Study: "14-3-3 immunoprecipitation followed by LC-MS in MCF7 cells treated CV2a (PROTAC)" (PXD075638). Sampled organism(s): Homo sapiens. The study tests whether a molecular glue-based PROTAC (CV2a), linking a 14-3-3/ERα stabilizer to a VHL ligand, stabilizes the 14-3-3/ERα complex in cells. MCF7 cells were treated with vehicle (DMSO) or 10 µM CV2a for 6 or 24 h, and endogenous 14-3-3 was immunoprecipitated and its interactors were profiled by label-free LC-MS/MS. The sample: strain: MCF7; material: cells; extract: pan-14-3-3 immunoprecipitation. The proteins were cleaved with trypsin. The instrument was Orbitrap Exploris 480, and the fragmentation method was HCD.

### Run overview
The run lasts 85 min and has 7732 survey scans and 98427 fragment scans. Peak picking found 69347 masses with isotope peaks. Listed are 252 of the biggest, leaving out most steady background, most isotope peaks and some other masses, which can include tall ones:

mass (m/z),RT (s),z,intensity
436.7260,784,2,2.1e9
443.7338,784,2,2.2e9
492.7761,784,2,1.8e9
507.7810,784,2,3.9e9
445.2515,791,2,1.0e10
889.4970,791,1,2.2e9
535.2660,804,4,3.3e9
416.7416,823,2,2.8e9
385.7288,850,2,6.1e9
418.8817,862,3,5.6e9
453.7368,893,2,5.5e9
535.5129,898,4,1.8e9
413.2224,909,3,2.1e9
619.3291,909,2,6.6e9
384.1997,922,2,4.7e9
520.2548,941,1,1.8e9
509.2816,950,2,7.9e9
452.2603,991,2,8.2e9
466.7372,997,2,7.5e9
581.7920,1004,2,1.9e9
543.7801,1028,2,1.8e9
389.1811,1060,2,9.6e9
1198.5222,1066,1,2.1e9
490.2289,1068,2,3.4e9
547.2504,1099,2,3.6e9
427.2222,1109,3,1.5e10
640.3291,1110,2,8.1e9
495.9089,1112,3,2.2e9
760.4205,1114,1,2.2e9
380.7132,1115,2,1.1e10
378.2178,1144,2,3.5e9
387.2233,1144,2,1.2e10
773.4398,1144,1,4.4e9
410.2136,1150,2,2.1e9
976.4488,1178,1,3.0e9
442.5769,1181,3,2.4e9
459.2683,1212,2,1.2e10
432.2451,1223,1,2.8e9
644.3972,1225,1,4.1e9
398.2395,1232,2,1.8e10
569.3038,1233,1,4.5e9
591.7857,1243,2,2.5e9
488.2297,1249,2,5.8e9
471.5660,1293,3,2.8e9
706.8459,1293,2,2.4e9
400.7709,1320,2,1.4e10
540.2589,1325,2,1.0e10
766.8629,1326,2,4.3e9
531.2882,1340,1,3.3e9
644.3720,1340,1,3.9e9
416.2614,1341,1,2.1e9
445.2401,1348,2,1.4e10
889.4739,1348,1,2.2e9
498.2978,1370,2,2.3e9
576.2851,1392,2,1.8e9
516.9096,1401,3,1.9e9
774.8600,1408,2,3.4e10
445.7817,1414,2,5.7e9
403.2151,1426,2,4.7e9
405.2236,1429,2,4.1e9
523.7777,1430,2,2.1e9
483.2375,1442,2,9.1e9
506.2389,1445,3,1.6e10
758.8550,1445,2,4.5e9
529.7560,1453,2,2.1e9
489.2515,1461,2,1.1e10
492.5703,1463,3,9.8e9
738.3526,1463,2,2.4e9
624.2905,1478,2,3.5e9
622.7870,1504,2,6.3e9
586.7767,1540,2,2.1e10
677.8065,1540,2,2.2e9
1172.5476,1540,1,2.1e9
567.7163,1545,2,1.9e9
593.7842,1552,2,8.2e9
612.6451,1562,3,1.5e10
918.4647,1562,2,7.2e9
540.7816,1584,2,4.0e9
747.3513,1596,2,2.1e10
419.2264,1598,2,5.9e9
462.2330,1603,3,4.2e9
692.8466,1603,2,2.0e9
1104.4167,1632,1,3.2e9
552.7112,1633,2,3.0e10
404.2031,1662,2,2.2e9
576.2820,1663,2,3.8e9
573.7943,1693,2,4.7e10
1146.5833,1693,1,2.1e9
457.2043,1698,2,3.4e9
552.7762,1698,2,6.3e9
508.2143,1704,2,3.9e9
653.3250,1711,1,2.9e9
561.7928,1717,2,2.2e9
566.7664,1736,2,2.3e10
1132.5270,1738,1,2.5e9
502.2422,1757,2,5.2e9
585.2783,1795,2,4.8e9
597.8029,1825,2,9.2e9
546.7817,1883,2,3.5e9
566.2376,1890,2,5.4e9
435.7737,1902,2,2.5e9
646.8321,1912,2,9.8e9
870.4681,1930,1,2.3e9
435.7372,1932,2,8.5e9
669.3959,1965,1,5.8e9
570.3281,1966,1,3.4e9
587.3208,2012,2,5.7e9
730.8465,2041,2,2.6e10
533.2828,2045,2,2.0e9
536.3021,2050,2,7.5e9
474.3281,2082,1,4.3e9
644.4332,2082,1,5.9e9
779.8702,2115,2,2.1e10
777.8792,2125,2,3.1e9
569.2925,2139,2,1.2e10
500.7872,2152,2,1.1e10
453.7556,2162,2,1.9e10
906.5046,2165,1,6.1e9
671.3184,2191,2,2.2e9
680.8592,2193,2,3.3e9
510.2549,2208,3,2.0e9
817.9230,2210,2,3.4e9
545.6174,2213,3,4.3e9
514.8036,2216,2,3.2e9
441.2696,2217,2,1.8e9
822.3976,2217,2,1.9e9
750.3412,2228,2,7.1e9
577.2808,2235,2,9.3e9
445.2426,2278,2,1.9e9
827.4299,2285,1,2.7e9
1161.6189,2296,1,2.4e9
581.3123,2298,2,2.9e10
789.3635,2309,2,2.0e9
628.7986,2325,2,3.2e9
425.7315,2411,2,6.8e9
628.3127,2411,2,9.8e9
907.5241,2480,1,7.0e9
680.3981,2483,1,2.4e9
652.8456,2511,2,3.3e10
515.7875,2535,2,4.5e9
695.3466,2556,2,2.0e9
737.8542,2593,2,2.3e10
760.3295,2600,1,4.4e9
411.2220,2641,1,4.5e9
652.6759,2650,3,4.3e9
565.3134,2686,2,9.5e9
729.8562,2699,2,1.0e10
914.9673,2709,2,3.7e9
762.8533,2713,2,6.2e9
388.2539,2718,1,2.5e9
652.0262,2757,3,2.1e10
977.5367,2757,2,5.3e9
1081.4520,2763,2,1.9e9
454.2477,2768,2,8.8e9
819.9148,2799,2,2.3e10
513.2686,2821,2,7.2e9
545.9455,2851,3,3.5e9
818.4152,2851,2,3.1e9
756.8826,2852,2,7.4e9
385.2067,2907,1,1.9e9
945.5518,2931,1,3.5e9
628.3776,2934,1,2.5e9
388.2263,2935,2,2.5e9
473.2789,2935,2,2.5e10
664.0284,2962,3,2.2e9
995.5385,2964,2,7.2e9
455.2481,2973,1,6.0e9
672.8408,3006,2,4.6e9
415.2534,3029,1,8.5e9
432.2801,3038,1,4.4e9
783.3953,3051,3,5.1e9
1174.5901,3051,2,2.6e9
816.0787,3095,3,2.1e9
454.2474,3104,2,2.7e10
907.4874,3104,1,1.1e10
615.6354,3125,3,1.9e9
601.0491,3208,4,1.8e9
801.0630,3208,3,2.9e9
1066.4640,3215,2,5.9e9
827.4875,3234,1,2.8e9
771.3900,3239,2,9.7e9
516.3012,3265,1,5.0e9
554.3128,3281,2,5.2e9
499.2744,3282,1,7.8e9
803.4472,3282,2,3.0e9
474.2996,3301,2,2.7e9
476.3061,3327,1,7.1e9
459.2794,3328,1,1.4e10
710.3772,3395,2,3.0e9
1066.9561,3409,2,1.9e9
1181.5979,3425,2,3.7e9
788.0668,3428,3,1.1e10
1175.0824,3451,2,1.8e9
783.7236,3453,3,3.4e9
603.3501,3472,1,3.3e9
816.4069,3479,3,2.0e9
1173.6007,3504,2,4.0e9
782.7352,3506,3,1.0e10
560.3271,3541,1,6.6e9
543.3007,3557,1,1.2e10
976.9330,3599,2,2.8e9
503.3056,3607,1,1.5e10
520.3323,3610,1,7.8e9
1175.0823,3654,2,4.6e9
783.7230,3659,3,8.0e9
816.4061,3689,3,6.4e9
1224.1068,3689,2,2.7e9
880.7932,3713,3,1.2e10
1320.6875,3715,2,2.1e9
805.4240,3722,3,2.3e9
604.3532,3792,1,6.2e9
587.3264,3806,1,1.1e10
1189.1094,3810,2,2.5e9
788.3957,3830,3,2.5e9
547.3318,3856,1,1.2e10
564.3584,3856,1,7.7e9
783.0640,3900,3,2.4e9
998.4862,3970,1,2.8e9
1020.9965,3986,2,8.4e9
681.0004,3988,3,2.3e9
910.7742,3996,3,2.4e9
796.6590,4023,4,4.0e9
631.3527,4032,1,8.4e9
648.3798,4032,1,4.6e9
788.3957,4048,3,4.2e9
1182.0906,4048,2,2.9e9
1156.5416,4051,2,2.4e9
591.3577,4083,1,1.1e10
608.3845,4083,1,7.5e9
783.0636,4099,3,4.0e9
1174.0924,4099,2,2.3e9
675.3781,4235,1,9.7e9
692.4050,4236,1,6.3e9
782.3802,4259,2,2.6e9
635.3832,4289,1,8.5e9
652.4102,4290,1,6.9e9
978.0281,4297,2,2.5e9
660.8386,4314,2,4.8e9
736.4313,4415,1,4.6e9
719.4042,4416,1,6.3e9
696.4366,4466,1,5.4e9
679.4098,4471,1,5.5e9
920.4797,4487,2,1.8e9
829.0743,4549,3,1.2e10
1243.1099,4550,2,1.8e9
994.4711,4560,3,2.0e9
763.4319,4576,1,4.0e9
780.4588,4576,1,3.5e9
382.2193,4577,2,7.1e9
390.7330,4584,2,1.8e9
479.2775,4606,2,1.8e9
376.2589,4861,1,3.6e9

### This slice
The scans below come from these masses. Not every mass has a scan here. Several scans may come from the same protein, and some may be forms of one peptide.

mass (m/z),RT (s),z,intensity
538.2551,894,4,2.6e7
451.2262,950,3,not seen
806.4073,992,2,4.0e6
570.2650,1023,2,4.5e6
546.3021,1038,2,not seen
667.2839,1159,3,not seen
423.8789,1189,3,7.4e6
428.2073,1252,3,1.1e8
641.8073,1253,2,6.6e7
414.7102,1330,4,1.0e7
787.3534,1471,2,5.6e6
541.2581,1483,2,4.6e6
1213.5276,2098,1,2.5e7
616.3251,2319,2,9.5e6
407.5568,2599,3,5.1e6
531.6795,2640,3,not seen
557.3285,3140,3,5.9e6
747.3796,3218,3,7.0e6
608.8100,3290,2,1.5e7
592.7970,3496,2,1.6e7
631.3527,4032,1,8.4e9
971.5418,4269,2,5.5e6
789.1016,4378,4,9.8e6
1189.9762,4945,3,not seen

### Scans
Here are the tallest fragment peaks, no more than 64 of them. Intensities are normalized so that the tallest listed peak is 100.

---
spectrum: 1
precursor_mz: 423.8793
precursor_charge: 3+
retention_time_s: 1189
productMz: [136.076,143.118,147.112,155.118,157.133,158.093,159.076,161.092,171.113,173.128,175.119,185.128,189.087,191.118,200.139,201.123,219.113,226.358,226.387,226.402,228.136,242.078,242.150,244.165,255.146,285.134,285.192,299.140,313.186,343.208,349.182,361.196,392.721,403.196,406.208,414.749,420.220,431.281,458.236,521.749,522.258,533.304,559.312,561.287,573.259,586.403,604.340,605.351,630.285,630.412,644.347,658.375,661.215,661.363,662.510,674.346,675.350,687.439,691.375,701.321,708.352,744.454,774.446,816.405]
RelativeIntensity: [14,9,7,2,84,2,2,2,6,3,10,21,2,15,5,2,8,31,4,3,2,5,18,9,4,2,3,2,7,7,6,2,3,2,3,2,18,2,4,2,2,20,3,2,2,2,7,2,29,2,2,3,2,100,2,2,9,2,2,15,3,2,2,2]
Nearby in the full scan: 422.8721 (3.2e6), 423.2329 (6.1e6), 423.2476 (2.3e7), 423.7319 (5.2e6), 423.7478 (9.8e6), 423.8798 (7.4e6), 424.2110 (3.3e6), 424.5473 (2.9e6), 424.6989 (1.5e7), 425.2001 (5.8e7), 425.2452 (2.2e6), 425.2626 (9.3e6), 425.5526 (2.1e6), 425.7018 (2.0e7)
Best match: no peptide assigned

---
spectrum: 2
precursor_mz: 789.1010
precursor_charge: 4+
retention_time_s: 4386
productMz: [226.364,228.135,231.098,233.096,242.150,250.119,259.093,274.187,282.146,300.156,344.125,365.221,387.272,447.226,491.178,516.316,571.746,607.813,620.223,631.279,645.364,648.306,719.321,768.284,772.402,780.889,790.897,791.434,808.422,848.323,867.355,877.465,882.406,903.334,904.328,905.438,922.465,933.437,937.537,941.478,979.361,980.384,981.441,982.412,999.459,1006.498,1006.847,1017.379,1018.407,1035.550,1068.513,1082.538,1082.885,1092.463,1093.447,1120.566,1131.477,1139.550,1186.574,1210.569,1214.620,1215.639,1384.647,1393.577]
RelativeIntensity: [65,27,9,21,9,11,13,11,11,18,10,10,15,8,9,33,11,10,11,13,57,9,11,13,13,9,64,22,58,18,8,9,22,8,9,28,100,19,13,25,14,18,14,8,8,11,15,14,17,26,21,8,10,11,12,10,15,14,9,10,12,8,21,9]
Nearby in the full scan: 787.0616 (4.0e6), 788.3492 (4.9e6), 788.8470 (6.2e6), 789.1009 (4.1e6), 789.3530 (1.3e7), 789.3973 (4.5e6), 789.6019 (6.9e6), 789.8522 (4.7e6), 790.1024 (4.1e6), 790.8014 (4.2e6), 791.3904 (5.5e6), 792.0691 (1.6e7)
Best match: MTEEEVEMLVAGHEDSNGC[+57.0215]INYEELVR (prob. 99%)
Protein: a variant or close relative of Myosin light polypeptide 6 (MYL6, P60660)
Assignments:
  922.465 y7+
  808.422 y6+
  645.364 y5+
  516.316 y4+
  905.438 y7-NH3+
  228.135 int(VAG)
  1035.550 y8+
  233.096 b2+
  848.323 b7+
  387.272 y3+
  979.361 b8+
  631.279 y16+++
  620.223 b5+
  274.187 y2+
  1092.463 b9+
  344.125 b3-H2O+
  491.178 b4+

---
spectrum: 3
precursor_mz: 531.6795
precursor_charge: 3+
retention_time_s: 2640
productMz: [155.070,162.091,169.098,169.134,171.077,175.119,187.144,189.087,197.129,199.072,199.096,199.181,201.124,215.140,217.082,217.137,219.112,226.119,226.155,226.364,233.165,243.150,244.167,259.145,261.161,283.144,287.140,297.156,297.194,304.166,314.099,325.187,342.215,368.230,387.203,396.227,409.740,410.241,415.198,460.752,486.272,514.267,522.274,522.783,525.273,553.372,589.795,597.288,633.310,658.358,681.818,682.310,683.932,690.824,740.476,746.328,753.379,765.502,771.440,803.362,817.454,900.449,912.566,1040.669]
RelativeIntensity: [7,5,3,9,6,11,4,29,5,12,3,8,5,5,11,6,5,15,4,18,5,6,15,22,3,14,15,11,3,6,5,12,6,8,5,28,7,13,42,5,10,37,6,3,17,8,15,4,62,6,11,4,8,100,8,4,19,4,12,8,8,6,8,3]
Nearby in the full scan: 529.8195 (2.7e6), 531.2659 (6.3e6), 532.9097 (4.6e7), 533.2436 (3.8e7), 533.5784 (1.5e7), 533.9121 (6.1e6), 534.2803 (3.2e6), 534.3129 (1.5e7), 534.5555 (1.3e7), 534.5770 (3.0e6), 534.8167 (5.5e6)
Best match: ILIRPTAFKPVLPK (prob. 80%)
Protein: Leucine zipper putative tumor suppressor 2 (LZTS2, Q9BRK4), if the peptide is right
Assignments:
  244.167 y2+
  740.476 y13++
  683.932 y12++
  199.181 a2+
  912.566 b8+
  553.372 y5+
  765.502 b7+
  226.155 y2-H2O+
  1040.669 b9+

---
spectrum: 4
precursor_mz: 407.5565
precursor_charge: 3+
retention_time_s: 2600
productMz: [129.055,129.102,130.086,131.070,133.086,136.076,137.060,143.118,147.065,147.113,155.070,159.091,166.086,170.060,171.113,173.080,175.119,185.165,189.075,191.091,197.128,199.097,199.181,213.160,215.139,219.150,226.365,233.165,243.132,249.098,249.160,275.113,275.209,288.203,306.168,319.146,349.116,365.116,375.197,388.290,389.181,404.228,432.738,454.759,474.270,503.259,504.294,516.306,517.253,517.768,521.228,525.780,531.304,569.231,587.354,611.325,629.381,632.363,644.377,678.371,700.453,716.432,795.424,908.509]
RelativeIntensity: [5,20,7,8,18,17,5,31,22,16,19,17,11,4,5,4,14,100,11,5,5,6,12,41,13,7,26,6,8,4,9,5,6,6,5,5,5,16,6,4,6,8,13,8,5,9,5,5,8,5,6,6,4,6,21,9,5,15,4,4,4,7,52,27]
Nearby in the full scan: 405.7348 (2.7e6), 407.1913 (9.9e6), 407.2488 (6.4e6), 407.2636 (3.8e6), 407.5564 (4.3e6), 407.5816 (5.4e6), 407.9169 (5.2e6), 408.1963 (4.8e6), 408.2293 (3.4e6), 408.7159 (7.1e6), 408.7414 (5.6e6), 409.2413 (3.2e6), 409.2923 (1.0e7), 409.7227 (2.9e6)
Best match: GLWGPVHELGR (prob. 90%)
Protein: TRPM8 channel-associated factor 1 (TCAF1, Q9Y4C2)
Assignments:
  143.118 a2+
  159.091 immonium W
  175.119 y1+
  432.738 y8++
  611.325 y5+
  404.228 y7++
  525.780 y9++
  306.168 y5++
  171.113 b2+
  474.270 y4+

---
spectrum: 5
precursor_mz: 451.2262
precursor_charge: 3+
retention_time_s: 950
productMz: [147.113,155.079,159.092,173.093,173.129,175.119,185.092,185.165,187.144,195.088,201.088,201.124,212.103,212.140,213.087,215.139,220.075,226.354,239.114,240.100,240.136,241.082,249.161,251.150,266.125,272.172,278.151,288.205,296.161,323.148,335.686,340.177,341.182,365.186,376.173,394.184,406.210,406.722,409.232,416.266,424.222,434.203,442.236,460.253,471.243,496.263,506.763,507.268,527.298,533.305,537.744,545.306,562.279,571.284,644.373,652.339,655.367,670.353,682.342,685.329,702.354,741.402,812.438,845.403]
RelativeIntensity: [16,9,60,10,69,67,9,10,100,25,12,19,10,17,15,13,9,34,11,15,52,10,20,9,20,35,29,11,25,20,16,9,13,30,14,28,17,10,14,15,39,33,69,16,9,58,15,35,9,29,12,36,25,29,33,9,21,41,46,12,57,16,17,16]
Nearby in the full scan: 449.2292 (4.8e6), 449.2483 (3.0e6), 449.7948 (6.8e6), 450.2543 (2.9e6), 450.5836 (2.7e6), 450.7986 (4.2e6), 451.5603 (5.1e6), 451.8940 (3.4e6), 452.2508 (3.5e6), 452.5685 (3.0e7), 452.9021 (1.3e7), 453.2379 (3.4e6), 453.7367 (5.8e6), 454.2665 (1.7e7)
Best match: HQQLYWSHPR (prob. 99%)
Protein: Small ribosomal subunit protein uS14 (RPS29, P62273)
Assignments:
  175.119 y1+
  159.092 immonium W
  496.263 y4+
  682.342 y5+
  507.268 b4+
  272.172 y2+
  394.184 b3+
  266.125 b2+
  845.403 y6+
  409.232 y3+
  376.173 b3-H2O+

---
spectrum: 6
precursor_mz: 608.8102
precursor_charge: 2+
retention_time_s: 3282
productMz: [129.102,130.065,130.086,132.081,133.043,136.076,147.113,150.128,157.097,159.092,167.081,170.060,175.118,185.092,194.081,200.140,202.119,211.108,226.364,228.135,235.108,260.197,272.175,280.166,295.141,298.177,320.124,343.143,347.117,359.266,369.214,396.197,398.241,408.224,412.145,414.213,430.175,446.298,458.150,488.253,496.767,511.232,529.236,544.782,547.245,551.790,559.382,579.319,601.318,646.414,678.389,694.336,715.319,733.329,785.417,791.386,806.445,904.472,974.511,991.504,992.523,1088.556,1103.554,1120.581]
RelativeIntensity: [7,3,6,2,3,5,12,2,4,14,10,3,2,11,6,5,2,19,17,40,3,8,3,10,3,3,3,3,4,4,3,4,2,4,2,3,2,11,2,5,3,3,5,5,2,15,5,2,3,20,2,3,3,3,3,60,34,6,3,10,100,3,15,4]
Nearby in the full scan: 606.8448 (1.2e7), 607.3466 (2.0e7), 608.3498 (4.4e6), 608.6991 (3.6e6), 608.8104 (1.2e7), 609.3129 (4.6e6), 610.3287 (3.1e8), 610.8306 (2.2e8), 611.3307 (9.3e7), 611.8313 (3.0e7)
Best match: GAPSLPSFMGPR (prob. 99%)
Protein: Leucine zipper putative tumor suppressor 2 (LZTS2, Q9BRK4)
Assignments:
  791.386 y7+
  991.504 y9+
  904.472 y8+
  544.782 y10++
  408.224 b5-H2O+
  396.197 y7++
  694.336 y6+
  295.141 b4-H2O+
  1088.556 y10+
  272.175 y2+
  175.118 y1+

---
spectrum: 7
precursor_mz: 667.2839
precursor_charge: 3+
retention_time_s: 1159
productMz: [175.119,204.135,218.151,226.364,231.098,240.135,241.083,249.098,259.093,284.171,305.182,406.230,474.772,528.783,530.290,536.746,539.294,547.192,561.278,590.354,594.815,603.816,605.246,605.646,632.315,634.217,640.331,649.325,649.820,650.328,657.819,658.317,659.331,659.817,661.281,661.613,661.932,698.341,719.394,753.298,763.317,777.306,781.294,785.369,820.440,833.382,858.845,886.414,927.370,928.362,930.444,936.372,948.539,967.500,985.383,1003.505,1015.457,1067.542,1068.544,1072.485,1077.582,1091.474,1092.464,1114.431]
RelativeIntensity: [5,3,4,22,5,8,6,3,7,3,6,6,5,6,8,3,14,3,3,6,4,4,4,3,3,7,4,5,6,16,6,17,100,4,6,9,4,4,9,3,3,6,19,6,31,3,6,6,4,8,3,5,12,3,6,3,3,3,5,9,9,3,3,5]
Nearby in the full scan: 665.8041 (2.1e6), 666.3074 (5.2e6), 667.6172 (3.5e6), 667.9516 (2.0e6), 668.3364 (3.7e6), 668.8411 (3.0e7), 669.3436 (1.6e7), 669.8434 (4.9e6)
Best match: C[+57.0215]RDDSFFGETSHNYHK (prob. 99%)
Protein: Matrin-3 (MATR3, P43243)
Assignments:
  781.294 b6+
  1072.485 y9+
  661.613 precursor-NH3+++
  928.362 b7+
  634.217 b5+
  985.383 b8+
  785.369 y6+
  777.306 b13++
  661.281 precursor-H2O+++
  886.414 y7+
  858.845 b14++
  1114.431 b9+
  698.341 y5+
  927.370 b15++
  536.746 y9++
  753.298 a6+
  547.192 b4+
  1015.457 y8+
  561.278 y4+
  284.171 y2+

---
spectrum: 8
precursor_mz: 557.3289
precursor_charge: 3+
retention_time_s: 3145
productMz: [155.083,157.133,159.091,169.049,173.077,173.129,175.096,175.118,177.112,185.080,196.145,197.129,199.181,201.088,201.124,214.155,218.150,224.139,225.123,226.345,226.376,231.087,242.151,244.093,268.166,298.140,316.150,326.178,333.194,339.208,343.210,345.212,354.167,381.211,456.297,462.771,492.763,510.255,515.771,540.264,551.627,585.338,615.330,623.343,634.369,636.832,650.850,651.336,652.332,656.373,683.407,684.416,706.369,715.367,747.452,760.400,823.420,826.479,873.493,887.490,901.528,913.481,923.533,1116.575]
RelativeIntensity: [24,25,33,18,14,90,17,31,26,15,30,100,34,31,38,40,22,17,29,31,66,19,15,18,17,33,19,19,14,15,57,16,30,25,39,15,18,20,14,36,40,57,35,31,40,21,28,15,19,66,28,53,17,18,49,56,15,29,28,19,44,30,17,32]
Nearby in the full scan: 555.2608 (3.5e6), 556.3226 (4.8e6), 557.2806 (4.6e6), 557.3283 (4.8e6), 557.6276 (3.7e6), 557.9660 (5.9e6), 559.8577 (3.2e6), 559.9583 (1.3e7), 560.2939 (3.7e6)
Best match: LLQHAALPGLAELPAR (prob. 99%)
Protein: Transmembrane protein 64 (TMEM64, Q6YI46)
Assignments:
  656.373 y6+
  343.210 y3+
  585.338 y5+
  747.452 b7+
  901.528 b9+
  634.369 b6+
  456.297 y4+
  199.181 a2+
  175.118 y1+
  826.479 y8+
  923.533 y9+
  268.166 int(LPG)
  242.151 int(GLA)

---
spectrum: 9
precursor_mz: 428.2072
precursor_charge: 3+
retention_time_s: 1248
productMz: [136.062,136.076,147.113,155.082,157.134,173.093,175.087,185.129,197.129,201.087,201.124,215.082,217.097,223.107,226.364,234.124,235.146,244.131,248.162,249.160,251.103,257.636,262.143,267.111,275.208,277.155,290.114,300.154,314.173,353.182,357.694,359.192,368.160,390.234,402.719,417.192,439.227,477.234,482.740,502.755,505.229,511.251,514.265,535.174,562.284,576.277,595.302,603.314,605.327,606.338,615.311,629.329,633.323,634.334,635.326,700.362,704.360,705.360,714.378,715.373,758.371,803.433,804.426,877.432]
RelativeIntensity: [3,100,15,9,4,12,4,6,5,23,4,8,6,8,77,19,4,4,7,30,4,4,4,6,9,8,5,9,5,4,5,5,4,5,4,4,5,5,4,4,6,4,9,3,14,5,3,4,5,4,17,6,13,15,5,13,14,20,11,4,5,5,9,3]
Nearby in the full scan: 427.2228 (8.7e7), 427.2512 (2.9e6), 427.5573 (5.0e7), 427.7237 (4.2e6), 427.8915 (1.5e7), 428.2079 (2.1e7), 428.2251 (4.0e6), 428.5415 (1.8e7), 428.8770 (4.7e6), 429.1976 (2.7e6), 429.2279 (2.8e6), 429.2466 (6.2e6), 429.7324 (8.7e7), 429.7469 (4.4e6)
Best match: NFGSYVTHETK (prob. 99%)
Protein: Dynein light chain 1, cytoplasmic (DYNLL1, P63167) (or a close relative)
Assignments:
  136.076 immonium Y
  234.124 a2+
  615.311 y5+
  147.113 y1+
  714.378 y6+
  514.265 y4+
  248.162 y2+
  576.277 y10-NH3++
  357.694 y6++
  439.227 y7++
  359.192 y3-H2O+
  368.160 int(THE)
  511.251 y9++
  482.740 y8++
  257.636 y4++
  877.432 y7+
Likely also present: YLAEVAAGDDKK, 3+, precursor 427.22. Ions: y2+ 275.208, b2+ 277.155, y3+ 390.234, b4+ 477.234, y5+ 562.284, y6+ 633.323, y7+ 704.360, y8+ 803.433

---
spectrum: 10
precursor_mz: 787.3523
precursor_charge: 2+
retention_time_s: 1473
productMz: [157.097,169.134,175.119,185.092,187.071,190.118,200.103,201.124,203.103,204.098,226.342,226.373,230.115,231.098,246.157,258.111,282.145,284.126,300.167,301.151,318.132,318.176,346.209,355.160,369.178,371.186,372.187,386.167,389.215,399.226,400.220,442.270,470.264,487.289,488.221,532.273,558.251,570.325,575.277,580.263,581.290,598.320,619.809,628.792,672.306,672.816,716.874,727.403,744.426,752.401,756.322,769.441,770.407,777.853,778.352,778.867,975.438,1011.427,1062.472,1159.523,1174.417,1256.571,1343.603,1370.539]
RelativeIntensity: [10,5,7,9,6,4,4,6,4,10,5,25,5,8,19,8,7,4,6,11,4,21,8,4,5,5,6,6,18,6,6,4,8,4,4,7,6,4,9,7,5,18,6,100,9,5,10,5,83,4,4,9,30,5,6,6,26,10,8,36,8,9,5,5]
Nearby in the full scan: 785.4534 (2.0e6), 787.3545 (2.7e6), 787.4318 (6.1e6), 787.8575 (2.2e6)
Best match: TESPPSPSSDVEDAR (prob. 99%)
Protein: Leucine zipper putative tumor suppressor 2 (LZTS2, Q9BRK4)
Assignments:
  628.792 y12++
  1159.523 y11+
  975.438 y9+
  246.157 y2+
  672.306 y13++
  1256.571 y12+
  1062.472 y10+
  231.098 b2+
  175.119 y1+
  282.145 int(SPP)
  580.263 y11++
  778.352 precursor-H2O++
  1343.603 y13+
  369.178 int(SPPS)
  488.221 y9++
  203.103 a2+
  318.132 b3+

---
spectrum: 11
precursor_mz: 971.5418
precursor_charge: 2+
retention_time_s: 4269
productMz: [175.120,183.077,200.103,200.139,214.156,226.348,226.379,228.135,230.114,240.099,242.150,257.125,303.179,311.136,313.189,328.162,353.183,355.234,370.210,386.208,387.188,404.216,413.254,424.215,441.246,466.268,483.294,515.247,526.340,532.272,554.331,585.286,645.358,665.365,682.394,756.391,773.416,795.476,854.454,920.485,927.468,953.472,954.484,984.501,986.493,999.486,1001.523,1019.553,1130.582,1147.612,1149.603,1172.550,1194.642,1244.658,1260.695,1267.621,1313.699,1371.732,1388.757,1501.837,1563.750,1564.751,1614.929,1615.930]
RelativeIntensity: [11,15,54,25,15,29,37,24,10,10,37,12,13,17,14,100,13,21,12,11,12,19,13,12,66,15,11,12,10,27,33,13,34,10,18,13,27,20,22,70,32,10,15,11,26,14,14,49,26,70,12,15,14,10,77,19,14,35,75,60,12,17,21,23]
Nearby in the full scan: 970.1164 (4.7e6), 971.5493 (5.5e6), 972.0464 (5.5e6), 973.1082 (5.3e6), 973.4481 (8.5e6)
Best match: AQQLLQLQVFQLQQEK (prob. 99%)
Protein: Leucine zipper putative tumor suppressor 2 (LZTS2, Q9BRK4)
Assignments:
  328.162 b3+
  1260.695 y10+
  1388.757 y11+
  920.485 y7+
  1147.612 y9+
  441.246 b4+
  1501.837 y12+
  200.103 b2+
  1019.553 y8+
  242.150 int(QL)
  1371.732 y11-NH3+
  645.358 y5+
  554.331 b5+
  532.272 y4+
  773.416 y6+
  1130.582 y9-NH3+
  200.139 int(QV-CO)
  228.135 int(QV)
  1615.930 y13+ isotope
  355.234 int(QLL)
  1614.929 y13+
  795.476 b7+
  404.216 y3+
  682.394 b6+
  311.136 b3-NH3+
  214.156 int(QL-CO)
  183.077 b2-NH3+
  756.391 y6-NH3+
  413.254 a4+
  515.247 y4-NH3+
  387.188 y3-NH3+
  370.210 int(QQL)
  257.125 int(QQ)
  424.215 b4-NH3+
  386.208 y3-H2O+
  483.294 int(QQLL)
  665.365 b6-NH3+

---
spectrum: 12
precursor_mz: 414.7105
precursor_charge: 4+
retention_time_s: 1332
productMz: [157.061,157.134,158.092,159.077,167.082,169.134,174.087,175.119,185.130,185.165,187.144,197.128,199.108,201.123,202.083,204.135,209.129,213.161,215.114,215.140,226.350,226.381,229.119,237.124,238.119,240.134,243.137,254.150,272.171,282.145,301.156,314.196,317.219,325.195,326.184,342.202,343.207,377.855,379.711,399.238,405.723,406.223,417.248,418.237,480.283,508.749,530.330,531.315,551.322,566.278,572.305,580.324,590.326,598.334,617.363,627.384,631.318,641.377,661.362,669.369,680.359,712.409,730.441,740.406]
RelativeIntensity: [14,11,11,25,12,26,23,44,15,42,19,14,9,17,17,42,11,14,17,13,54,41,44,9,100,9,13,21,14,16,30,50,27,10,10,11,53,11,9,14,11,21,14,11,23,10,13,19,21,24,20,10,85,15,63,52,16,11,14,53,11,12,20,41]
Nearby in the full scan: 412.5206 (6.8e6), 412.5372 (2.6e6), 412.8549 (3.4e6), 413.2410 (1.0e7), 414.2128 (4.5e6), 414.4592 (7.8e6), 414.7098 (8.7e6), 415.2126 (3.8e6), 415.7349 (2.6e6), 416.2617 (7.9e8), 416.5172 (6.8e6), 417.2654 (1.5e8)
Best match: no peptide assigned

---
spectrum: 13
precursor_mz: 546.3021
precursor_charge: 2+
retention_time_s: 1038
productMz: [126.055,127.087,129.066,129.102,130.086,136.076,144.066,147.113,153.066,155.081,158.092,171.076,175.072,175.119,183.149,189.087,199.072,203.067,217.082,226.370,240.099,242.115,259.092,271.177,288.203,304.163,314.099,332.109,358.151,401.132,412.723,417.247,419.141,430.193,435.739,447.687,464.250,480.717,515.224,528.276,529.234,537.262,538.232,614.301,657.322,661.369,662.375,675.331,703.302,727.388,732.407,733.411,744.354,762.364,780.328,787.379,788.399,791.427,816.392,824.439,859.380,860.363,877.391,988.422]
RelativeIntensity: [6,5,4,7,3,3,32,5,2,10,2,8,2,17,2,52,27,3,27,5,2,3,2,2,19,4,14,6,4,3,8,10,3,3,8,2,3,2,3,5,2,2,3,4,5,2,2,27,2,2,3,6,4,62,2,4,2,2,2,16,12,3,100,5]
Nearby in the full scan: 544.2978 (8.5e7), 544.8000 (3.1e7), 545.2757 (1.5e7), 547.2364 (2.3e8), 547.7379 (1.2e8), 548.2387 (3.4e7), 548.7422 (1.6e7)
Best match: GPLPLSSQHR (prob. 80%)
Protein: Matrin-3 (MATR3, P43243), if the peptide is right
Assignments:
  175.119 y1+
  824.439 y7+
  155.081 b2+
  412.723 y7++
  127.087 a2+
  614.301 y5+
  727.388 y6+
  158.092 y1-NH3+
Likely also present: DTDSEEEIR, 2+, precursor 547.24. Ions: b2+ 217.082, y2+ 288.203, b3+ 332.109, y3+ 417.247, b4+ 419.141, y5+ 675.331, y6+ 762.364, y7+ 877.391

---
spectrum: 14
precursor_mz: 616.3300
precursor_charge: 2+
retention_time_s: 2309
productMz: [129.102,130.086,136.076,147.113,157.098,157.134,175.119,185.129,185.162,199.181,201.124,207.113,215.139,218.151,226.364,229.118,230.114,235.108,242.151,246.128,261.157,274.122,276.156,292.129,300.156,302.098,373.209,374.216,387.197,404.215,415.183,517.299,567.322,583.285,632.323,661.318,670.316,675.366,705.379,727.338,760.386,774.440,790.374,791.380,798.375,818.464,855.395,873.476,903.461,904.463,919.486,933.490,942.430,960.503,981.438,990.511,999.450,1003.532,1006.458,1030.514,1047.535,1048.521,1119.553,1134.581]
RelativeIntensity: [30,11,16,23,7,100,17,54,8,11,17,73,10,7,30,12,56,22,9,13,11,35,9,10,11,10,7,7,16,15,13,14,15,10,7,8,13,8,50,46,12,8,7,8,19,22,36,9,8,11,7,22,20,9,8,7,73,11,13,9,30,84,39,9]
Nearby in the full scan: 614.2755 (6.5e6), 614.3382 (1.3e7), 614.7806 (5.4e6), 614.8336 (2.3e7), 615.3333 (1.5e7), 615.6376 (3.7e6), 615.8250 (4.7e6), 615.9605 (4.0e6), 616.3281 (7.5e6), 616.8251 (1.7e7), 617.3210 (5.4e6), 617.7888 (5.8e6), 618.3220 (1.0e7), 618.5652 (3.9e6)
Best match: ALSSLQEELNK (prob. 99%)
Protein: Cell cycle progression protein 1 (CCPG1, Q9ULG6)
Assignments:
  157.134 a2+
  185.129 b2+
  1047.535 y9+
  129.102 y1-H2O+
  147.113 y1+
  760.386 y6+
  261.157 y2+
  130.086 y1-NH3+
  960.503 y8+
  873.476 y7+
  1030.514 y9-NH3+
  632.323 y5+

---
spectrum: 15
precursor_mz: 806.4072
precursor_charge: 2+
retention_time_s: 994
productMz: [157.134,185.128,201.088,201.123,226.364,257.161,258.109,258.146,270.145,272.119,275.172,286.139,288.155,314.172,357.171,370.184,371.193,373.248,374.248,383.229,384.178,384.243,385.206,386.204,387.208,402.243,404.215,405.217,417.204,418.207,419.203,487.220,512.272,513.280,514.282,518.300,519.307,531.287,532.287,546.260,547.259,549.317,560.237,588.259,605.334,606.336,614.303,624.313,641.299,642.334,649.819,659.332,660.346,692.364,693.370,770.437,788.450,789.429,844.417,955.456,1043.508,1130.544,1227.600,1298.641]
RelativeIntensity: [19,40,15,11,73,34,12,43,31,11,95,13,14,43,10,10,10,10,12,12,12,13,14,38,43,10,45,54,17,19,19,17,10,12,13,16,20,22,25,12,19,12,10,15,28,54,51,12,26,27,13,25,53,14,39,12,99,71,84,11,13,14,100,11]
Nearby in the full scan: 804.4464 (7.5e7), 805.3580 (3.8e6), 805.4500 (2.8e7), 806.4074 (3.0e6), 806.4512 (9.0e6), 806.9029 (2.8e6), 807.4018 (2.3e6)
Best match: LAEAPSAQPNQTQEK (prob. 85%) or LAEAPSAQPNQTEQK (prob. 5%)
Two adjacent residues could be the other way round.
Protein: Zinc finger homeobox protein 3 (ZFHX3, Q15911)
Assignments, assuming the first:
  1227.600 y11+
  844.417 y7+
  614.303 y11++
  404.215 y3+
  314.172 b3+
  258.146 y2-H2O+
  185.128 b2+
  386.204 y3-H2O+
  157.134 a2+
  1130.544 y10+
  385.206 b4+
  1043.508 y9+
  649.819 y12++
  1298.641 y12+
  955.456 y8-NH3+

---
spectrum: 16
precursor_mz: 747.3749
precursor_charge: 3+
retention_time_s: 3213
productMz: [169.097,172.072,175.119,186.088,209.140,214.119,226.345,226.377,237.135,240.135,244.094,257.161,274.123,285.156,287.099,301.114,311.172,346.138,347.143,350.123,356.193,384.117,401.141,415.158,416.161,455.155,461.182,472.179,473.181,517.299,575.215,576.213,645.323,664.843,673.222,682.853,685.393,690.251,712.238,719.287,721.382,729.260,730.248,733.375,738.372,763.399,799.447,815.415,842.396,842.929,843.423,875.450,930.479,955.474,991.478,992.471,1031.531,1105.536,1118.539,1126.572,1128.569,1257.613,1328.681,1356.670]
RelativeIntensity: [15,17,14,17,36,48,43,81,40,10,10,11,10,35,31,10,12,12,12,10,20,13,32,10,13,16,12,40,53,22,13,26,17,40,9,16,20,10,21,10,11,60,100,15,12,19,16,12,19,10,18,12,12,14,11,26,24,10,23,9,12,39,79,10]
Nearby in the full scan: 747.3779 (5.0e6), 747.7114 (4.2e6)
Best match: AAAAAAEAGDIPIYIC[+57.0215]HQELR (prob. 99%)
Protein: Calcitonin receptor (CALCR, P30988)
Assignments:
  1328.681 y10+
  214.119 b3+
  664.843 y10++
  285.156 b4+
  1118.539 y8+
  356.193 b5+
  842.396 y6+
  175.119 y1+
  955.474 y7+
  257.161 a4+
  991.478 b12-H2O+
  721.382 y11++
  842.929 y14++
  244.094 int(AGD)

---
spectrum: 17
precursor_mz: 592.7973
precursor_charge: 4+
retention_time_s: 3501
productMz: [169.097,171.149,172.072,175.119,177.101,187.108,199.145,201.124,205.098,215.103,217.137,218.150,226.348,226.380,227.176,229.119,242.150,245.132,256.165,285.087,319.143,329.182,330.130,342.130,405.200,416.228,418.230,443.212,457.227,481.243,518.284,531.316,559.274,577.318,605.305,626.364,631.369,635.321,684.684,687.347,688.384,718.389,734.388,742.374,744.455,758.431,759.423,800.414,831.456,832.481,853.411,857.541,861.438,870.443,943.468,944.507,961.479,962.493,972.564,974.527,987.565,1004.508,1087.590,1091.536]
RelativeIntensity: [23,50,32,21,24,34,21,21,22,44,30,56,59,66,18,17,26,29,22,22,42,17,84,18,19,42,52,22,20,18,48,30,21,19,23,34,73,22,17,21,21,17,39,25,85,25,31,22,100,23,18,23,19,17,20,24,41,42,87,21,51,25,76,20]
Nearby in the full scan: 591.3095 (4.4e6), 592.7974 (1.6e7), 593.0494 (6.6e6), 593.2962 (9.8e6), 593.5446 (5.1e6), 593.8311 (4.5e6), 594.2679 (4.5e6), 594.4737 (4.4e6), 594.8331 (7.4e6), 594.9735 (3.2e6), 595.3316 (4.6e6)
Best match: unassigned

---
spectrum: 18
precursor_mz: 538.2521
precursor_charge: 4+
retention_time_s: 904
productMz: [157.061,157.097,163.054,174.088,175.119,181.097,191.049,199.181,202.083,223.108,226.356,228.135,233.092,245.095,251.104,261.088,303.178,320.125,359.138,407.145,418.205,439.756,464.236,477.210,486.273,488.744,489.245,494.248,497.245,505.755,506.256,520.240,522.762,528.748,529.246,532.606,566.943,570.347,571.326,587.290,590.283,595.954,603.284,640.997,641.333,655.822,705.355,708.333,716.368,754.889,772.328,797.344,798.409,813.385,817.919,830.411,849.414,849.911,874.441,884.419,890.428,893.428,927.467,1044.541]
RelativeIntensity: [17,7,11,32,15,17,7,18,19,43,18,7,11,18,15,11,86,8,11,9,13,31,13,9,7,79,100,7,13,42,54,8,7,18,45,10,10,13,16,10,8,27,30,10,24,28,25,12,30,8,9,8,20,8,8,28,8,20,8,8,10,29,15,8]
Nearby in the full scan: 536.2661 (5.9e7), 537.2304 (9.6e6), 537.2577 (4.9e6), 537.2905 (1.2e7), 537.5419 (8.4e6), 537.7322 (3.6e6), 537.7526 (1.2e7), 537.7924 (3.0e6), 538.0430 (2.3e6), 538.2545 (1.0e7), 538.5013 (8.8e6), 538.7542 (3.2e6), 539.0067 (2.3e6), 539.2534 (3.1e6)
Best match: NSYSCSVVHEGLHNHHTTK (prob. 99%)
Assignments:
  174.088 a2+
  893.428 y16++
  655.822 y11++
  595.954 y16+++
  705.355 y12++
  849.911 y15++
  798.409 y14++
  202.083 b2+
  566.943 y15+++
  532.606 y14+++
  587.290 y10++
  1044.541 y9+
  884.419 y16-H2O++
  754.889 y13++
  486.273 y4+

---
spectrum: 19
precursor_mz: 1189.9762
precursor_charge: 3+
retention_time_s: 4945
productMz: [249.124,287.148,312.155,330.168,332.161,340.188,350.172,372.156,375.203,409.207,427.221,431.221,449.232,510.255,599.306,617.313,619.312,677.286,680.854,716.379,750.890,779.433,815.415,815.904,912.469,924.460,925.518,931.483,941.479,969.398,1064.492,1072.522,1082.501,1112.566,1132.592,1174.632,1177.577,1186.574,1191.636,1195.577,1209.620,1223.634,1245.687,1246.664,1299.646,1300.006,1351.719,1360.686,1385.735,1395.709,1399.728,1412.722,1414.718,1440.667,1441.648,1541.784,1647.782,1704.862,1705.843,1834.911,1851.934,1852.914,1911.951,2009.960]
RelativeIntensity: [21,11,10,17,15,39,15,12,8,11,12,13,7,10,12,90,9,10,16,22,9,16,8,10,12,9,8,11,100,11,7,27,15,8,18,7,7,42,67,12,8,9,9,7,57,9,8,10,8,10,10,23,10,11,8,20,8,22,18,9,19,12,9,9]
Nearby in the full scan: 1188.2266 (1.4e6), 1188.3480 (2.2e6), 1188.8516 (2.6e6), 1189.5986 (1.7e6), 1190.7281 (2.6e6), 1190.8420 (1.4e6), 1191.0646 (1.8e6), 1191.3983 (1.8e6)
Best match: none found

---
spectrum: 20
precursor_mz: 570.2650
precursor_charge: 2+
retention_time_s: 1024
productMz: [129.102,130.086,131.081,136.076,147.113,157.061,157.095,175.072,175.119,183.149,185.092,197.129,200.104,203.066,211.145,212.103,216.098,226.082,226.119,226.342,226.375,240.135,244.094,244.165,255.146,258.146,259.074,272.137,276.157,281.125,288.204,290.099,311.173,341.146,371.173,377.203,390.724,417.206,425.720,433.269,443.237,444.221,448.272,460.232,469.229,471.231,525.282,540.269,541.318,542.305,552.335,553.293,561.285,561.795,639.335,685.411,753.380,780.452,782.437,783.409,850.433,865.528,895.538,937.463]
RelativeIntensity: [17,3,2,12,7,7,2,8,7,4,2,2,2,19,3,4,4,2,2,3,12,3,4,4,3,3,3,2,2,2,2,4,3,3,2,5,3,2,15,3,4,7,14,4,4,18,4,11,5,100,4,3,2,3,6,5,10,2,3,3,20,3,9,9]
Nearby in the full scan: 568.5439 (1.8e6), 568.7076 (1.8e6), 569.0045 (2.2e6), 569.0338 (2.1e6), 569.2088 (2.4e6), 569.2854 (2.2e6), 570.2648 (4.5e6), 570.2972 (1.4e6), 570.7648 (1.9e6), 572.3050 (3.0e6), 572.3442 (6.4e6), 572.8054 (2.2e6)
Best match: SDSPNVYTEK (prob. 99%)
Protein: Cell cycle progression protein 1 (CCPG1, Q9ULG6)
Assignments:
  850.433 y7+
  203.066 b2+
  129.102 y1-H2O+
  425.720 y7++
  136.076 immonium Y
  540.269 y4+
  753.380 y6+
  937.463 y8+
  175.072 a2+
  147.113 y1+
  639.335 y5+
  377.203 y3+
  460.232 y8-H2O++
  290.099 b3+
  130.086 y1-NH3+
  311.173 int(PNV)
  258.146 y2-H2O+
  276.157 y2+
  417.206 y7-NH3++

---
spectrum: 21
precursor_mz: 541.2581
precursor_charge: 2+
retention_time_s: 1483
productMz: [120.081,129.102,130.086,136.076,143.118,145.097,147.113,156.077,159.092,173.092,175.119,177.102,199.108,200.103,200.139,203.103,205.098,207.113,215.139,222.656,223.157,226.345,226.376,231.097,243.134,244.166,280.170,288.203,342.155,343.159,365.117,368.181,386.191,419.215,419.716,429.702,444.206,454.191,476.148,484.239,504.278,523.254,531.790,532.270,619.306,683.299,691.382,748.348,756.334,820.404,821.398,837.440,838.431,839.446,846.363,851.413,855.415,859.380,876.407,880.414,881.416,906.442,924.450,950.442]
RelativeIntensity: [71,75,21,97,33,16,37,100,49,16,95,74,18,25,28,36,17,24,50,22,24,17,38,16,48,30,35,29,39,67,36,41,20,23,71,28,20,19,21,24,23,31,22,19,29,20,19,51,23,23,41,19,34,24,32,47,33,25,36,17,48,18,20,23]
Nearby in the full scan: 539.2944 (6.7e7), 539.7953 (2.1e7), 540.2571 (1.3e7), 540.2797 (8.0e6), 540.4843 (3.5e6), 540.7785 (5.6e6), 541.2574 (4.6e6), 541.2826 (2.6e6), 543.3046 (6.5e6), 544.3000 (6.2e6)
Best match: GFQEDSEIR with an M+1 precursor (prob. 85%)
Assignments:
  175.119 y1+
  177.102 a2+
  120.081 immonium F
  748.348 y6+
  876.407 y7+
  619.306 y5+
  288.203 y2+
  429.702 y7-H2O++
  859.380 y7-NH3+
  504.278 y4+
  205.098 b2+

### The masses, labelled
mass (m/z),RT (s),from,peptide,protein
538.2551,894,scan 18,NSYSCSVVHEGLHNHHTTK,-
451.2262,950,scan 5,HQQLYWSHPR,RPS29
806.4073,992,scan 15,LAEAPSAQPNQTQEK,ZFHX3
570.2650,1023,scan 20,SDSPNVYTEK,CCPG1
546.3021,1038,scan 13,GPLPLSSQHR (uncertain),"MATR3, if the peptide is right"
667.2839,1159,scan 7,C[+57.0215]RDDSFFGETSHNYHK,MATR3
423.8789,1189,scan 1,no label,-
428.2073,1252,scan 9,NFGSYVTHETK,DYNLL1 (or a close relative)
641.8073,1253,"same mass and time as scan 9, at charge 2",NFGSYVTHETK,DYNLL1 (or a close relative)
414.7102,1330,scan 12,no label,-
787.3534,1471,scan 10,TESPPSPSSDVEDAR,LZTS2
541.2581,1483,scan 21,GFQEDSEIR with an M+1 precursor,-
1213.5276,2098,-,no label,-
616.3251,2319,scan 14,ALSSLQEELNK,CCPG1
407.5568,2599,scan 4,GLWGPVHELGR,TCAF1
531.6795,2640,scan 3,ILIRPTAFKPVLPK (uncertain),"LZTS2, if the peptide is right"
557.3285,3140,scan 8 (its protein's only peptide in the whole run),LLQHAALPGLAELPAR,TMEM64 (rests on one peptide)
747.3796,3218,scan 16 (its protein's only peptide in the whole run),AAAAAAEAGDIPIYIC[+57.0215]HQELR,CALCR (rests on one peptide)
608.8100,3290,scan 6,GAPSLPSFMGPR,LZTS2
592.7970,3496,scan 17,no label,-
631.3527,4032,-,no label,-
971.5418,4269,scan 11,AQQLLQLQVFQLQQEK,LZTS2
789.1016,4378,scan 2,MTEEEVEMLVAGHEDSNGC[+57.0215]INYEELVR,a variant or close relative of MYL6
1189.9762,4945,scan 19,no label,-

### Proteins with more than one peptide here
- Scans 6, 10 and 11: 3 peptides of Leucine zipper putative tumor suppressor 2 (LZTS2, Q9BRK4). These scans cover residues 97-111, 157-168 and 386-401 of its 669 residues. Scan 3 may belong here too.
- Scans 14 and 20: 2 peptides of Cell cycle progression protein 1 (CCPG1, Q9ULG6). These scans cover residues 320-330 and 412-421 of its 757 residues.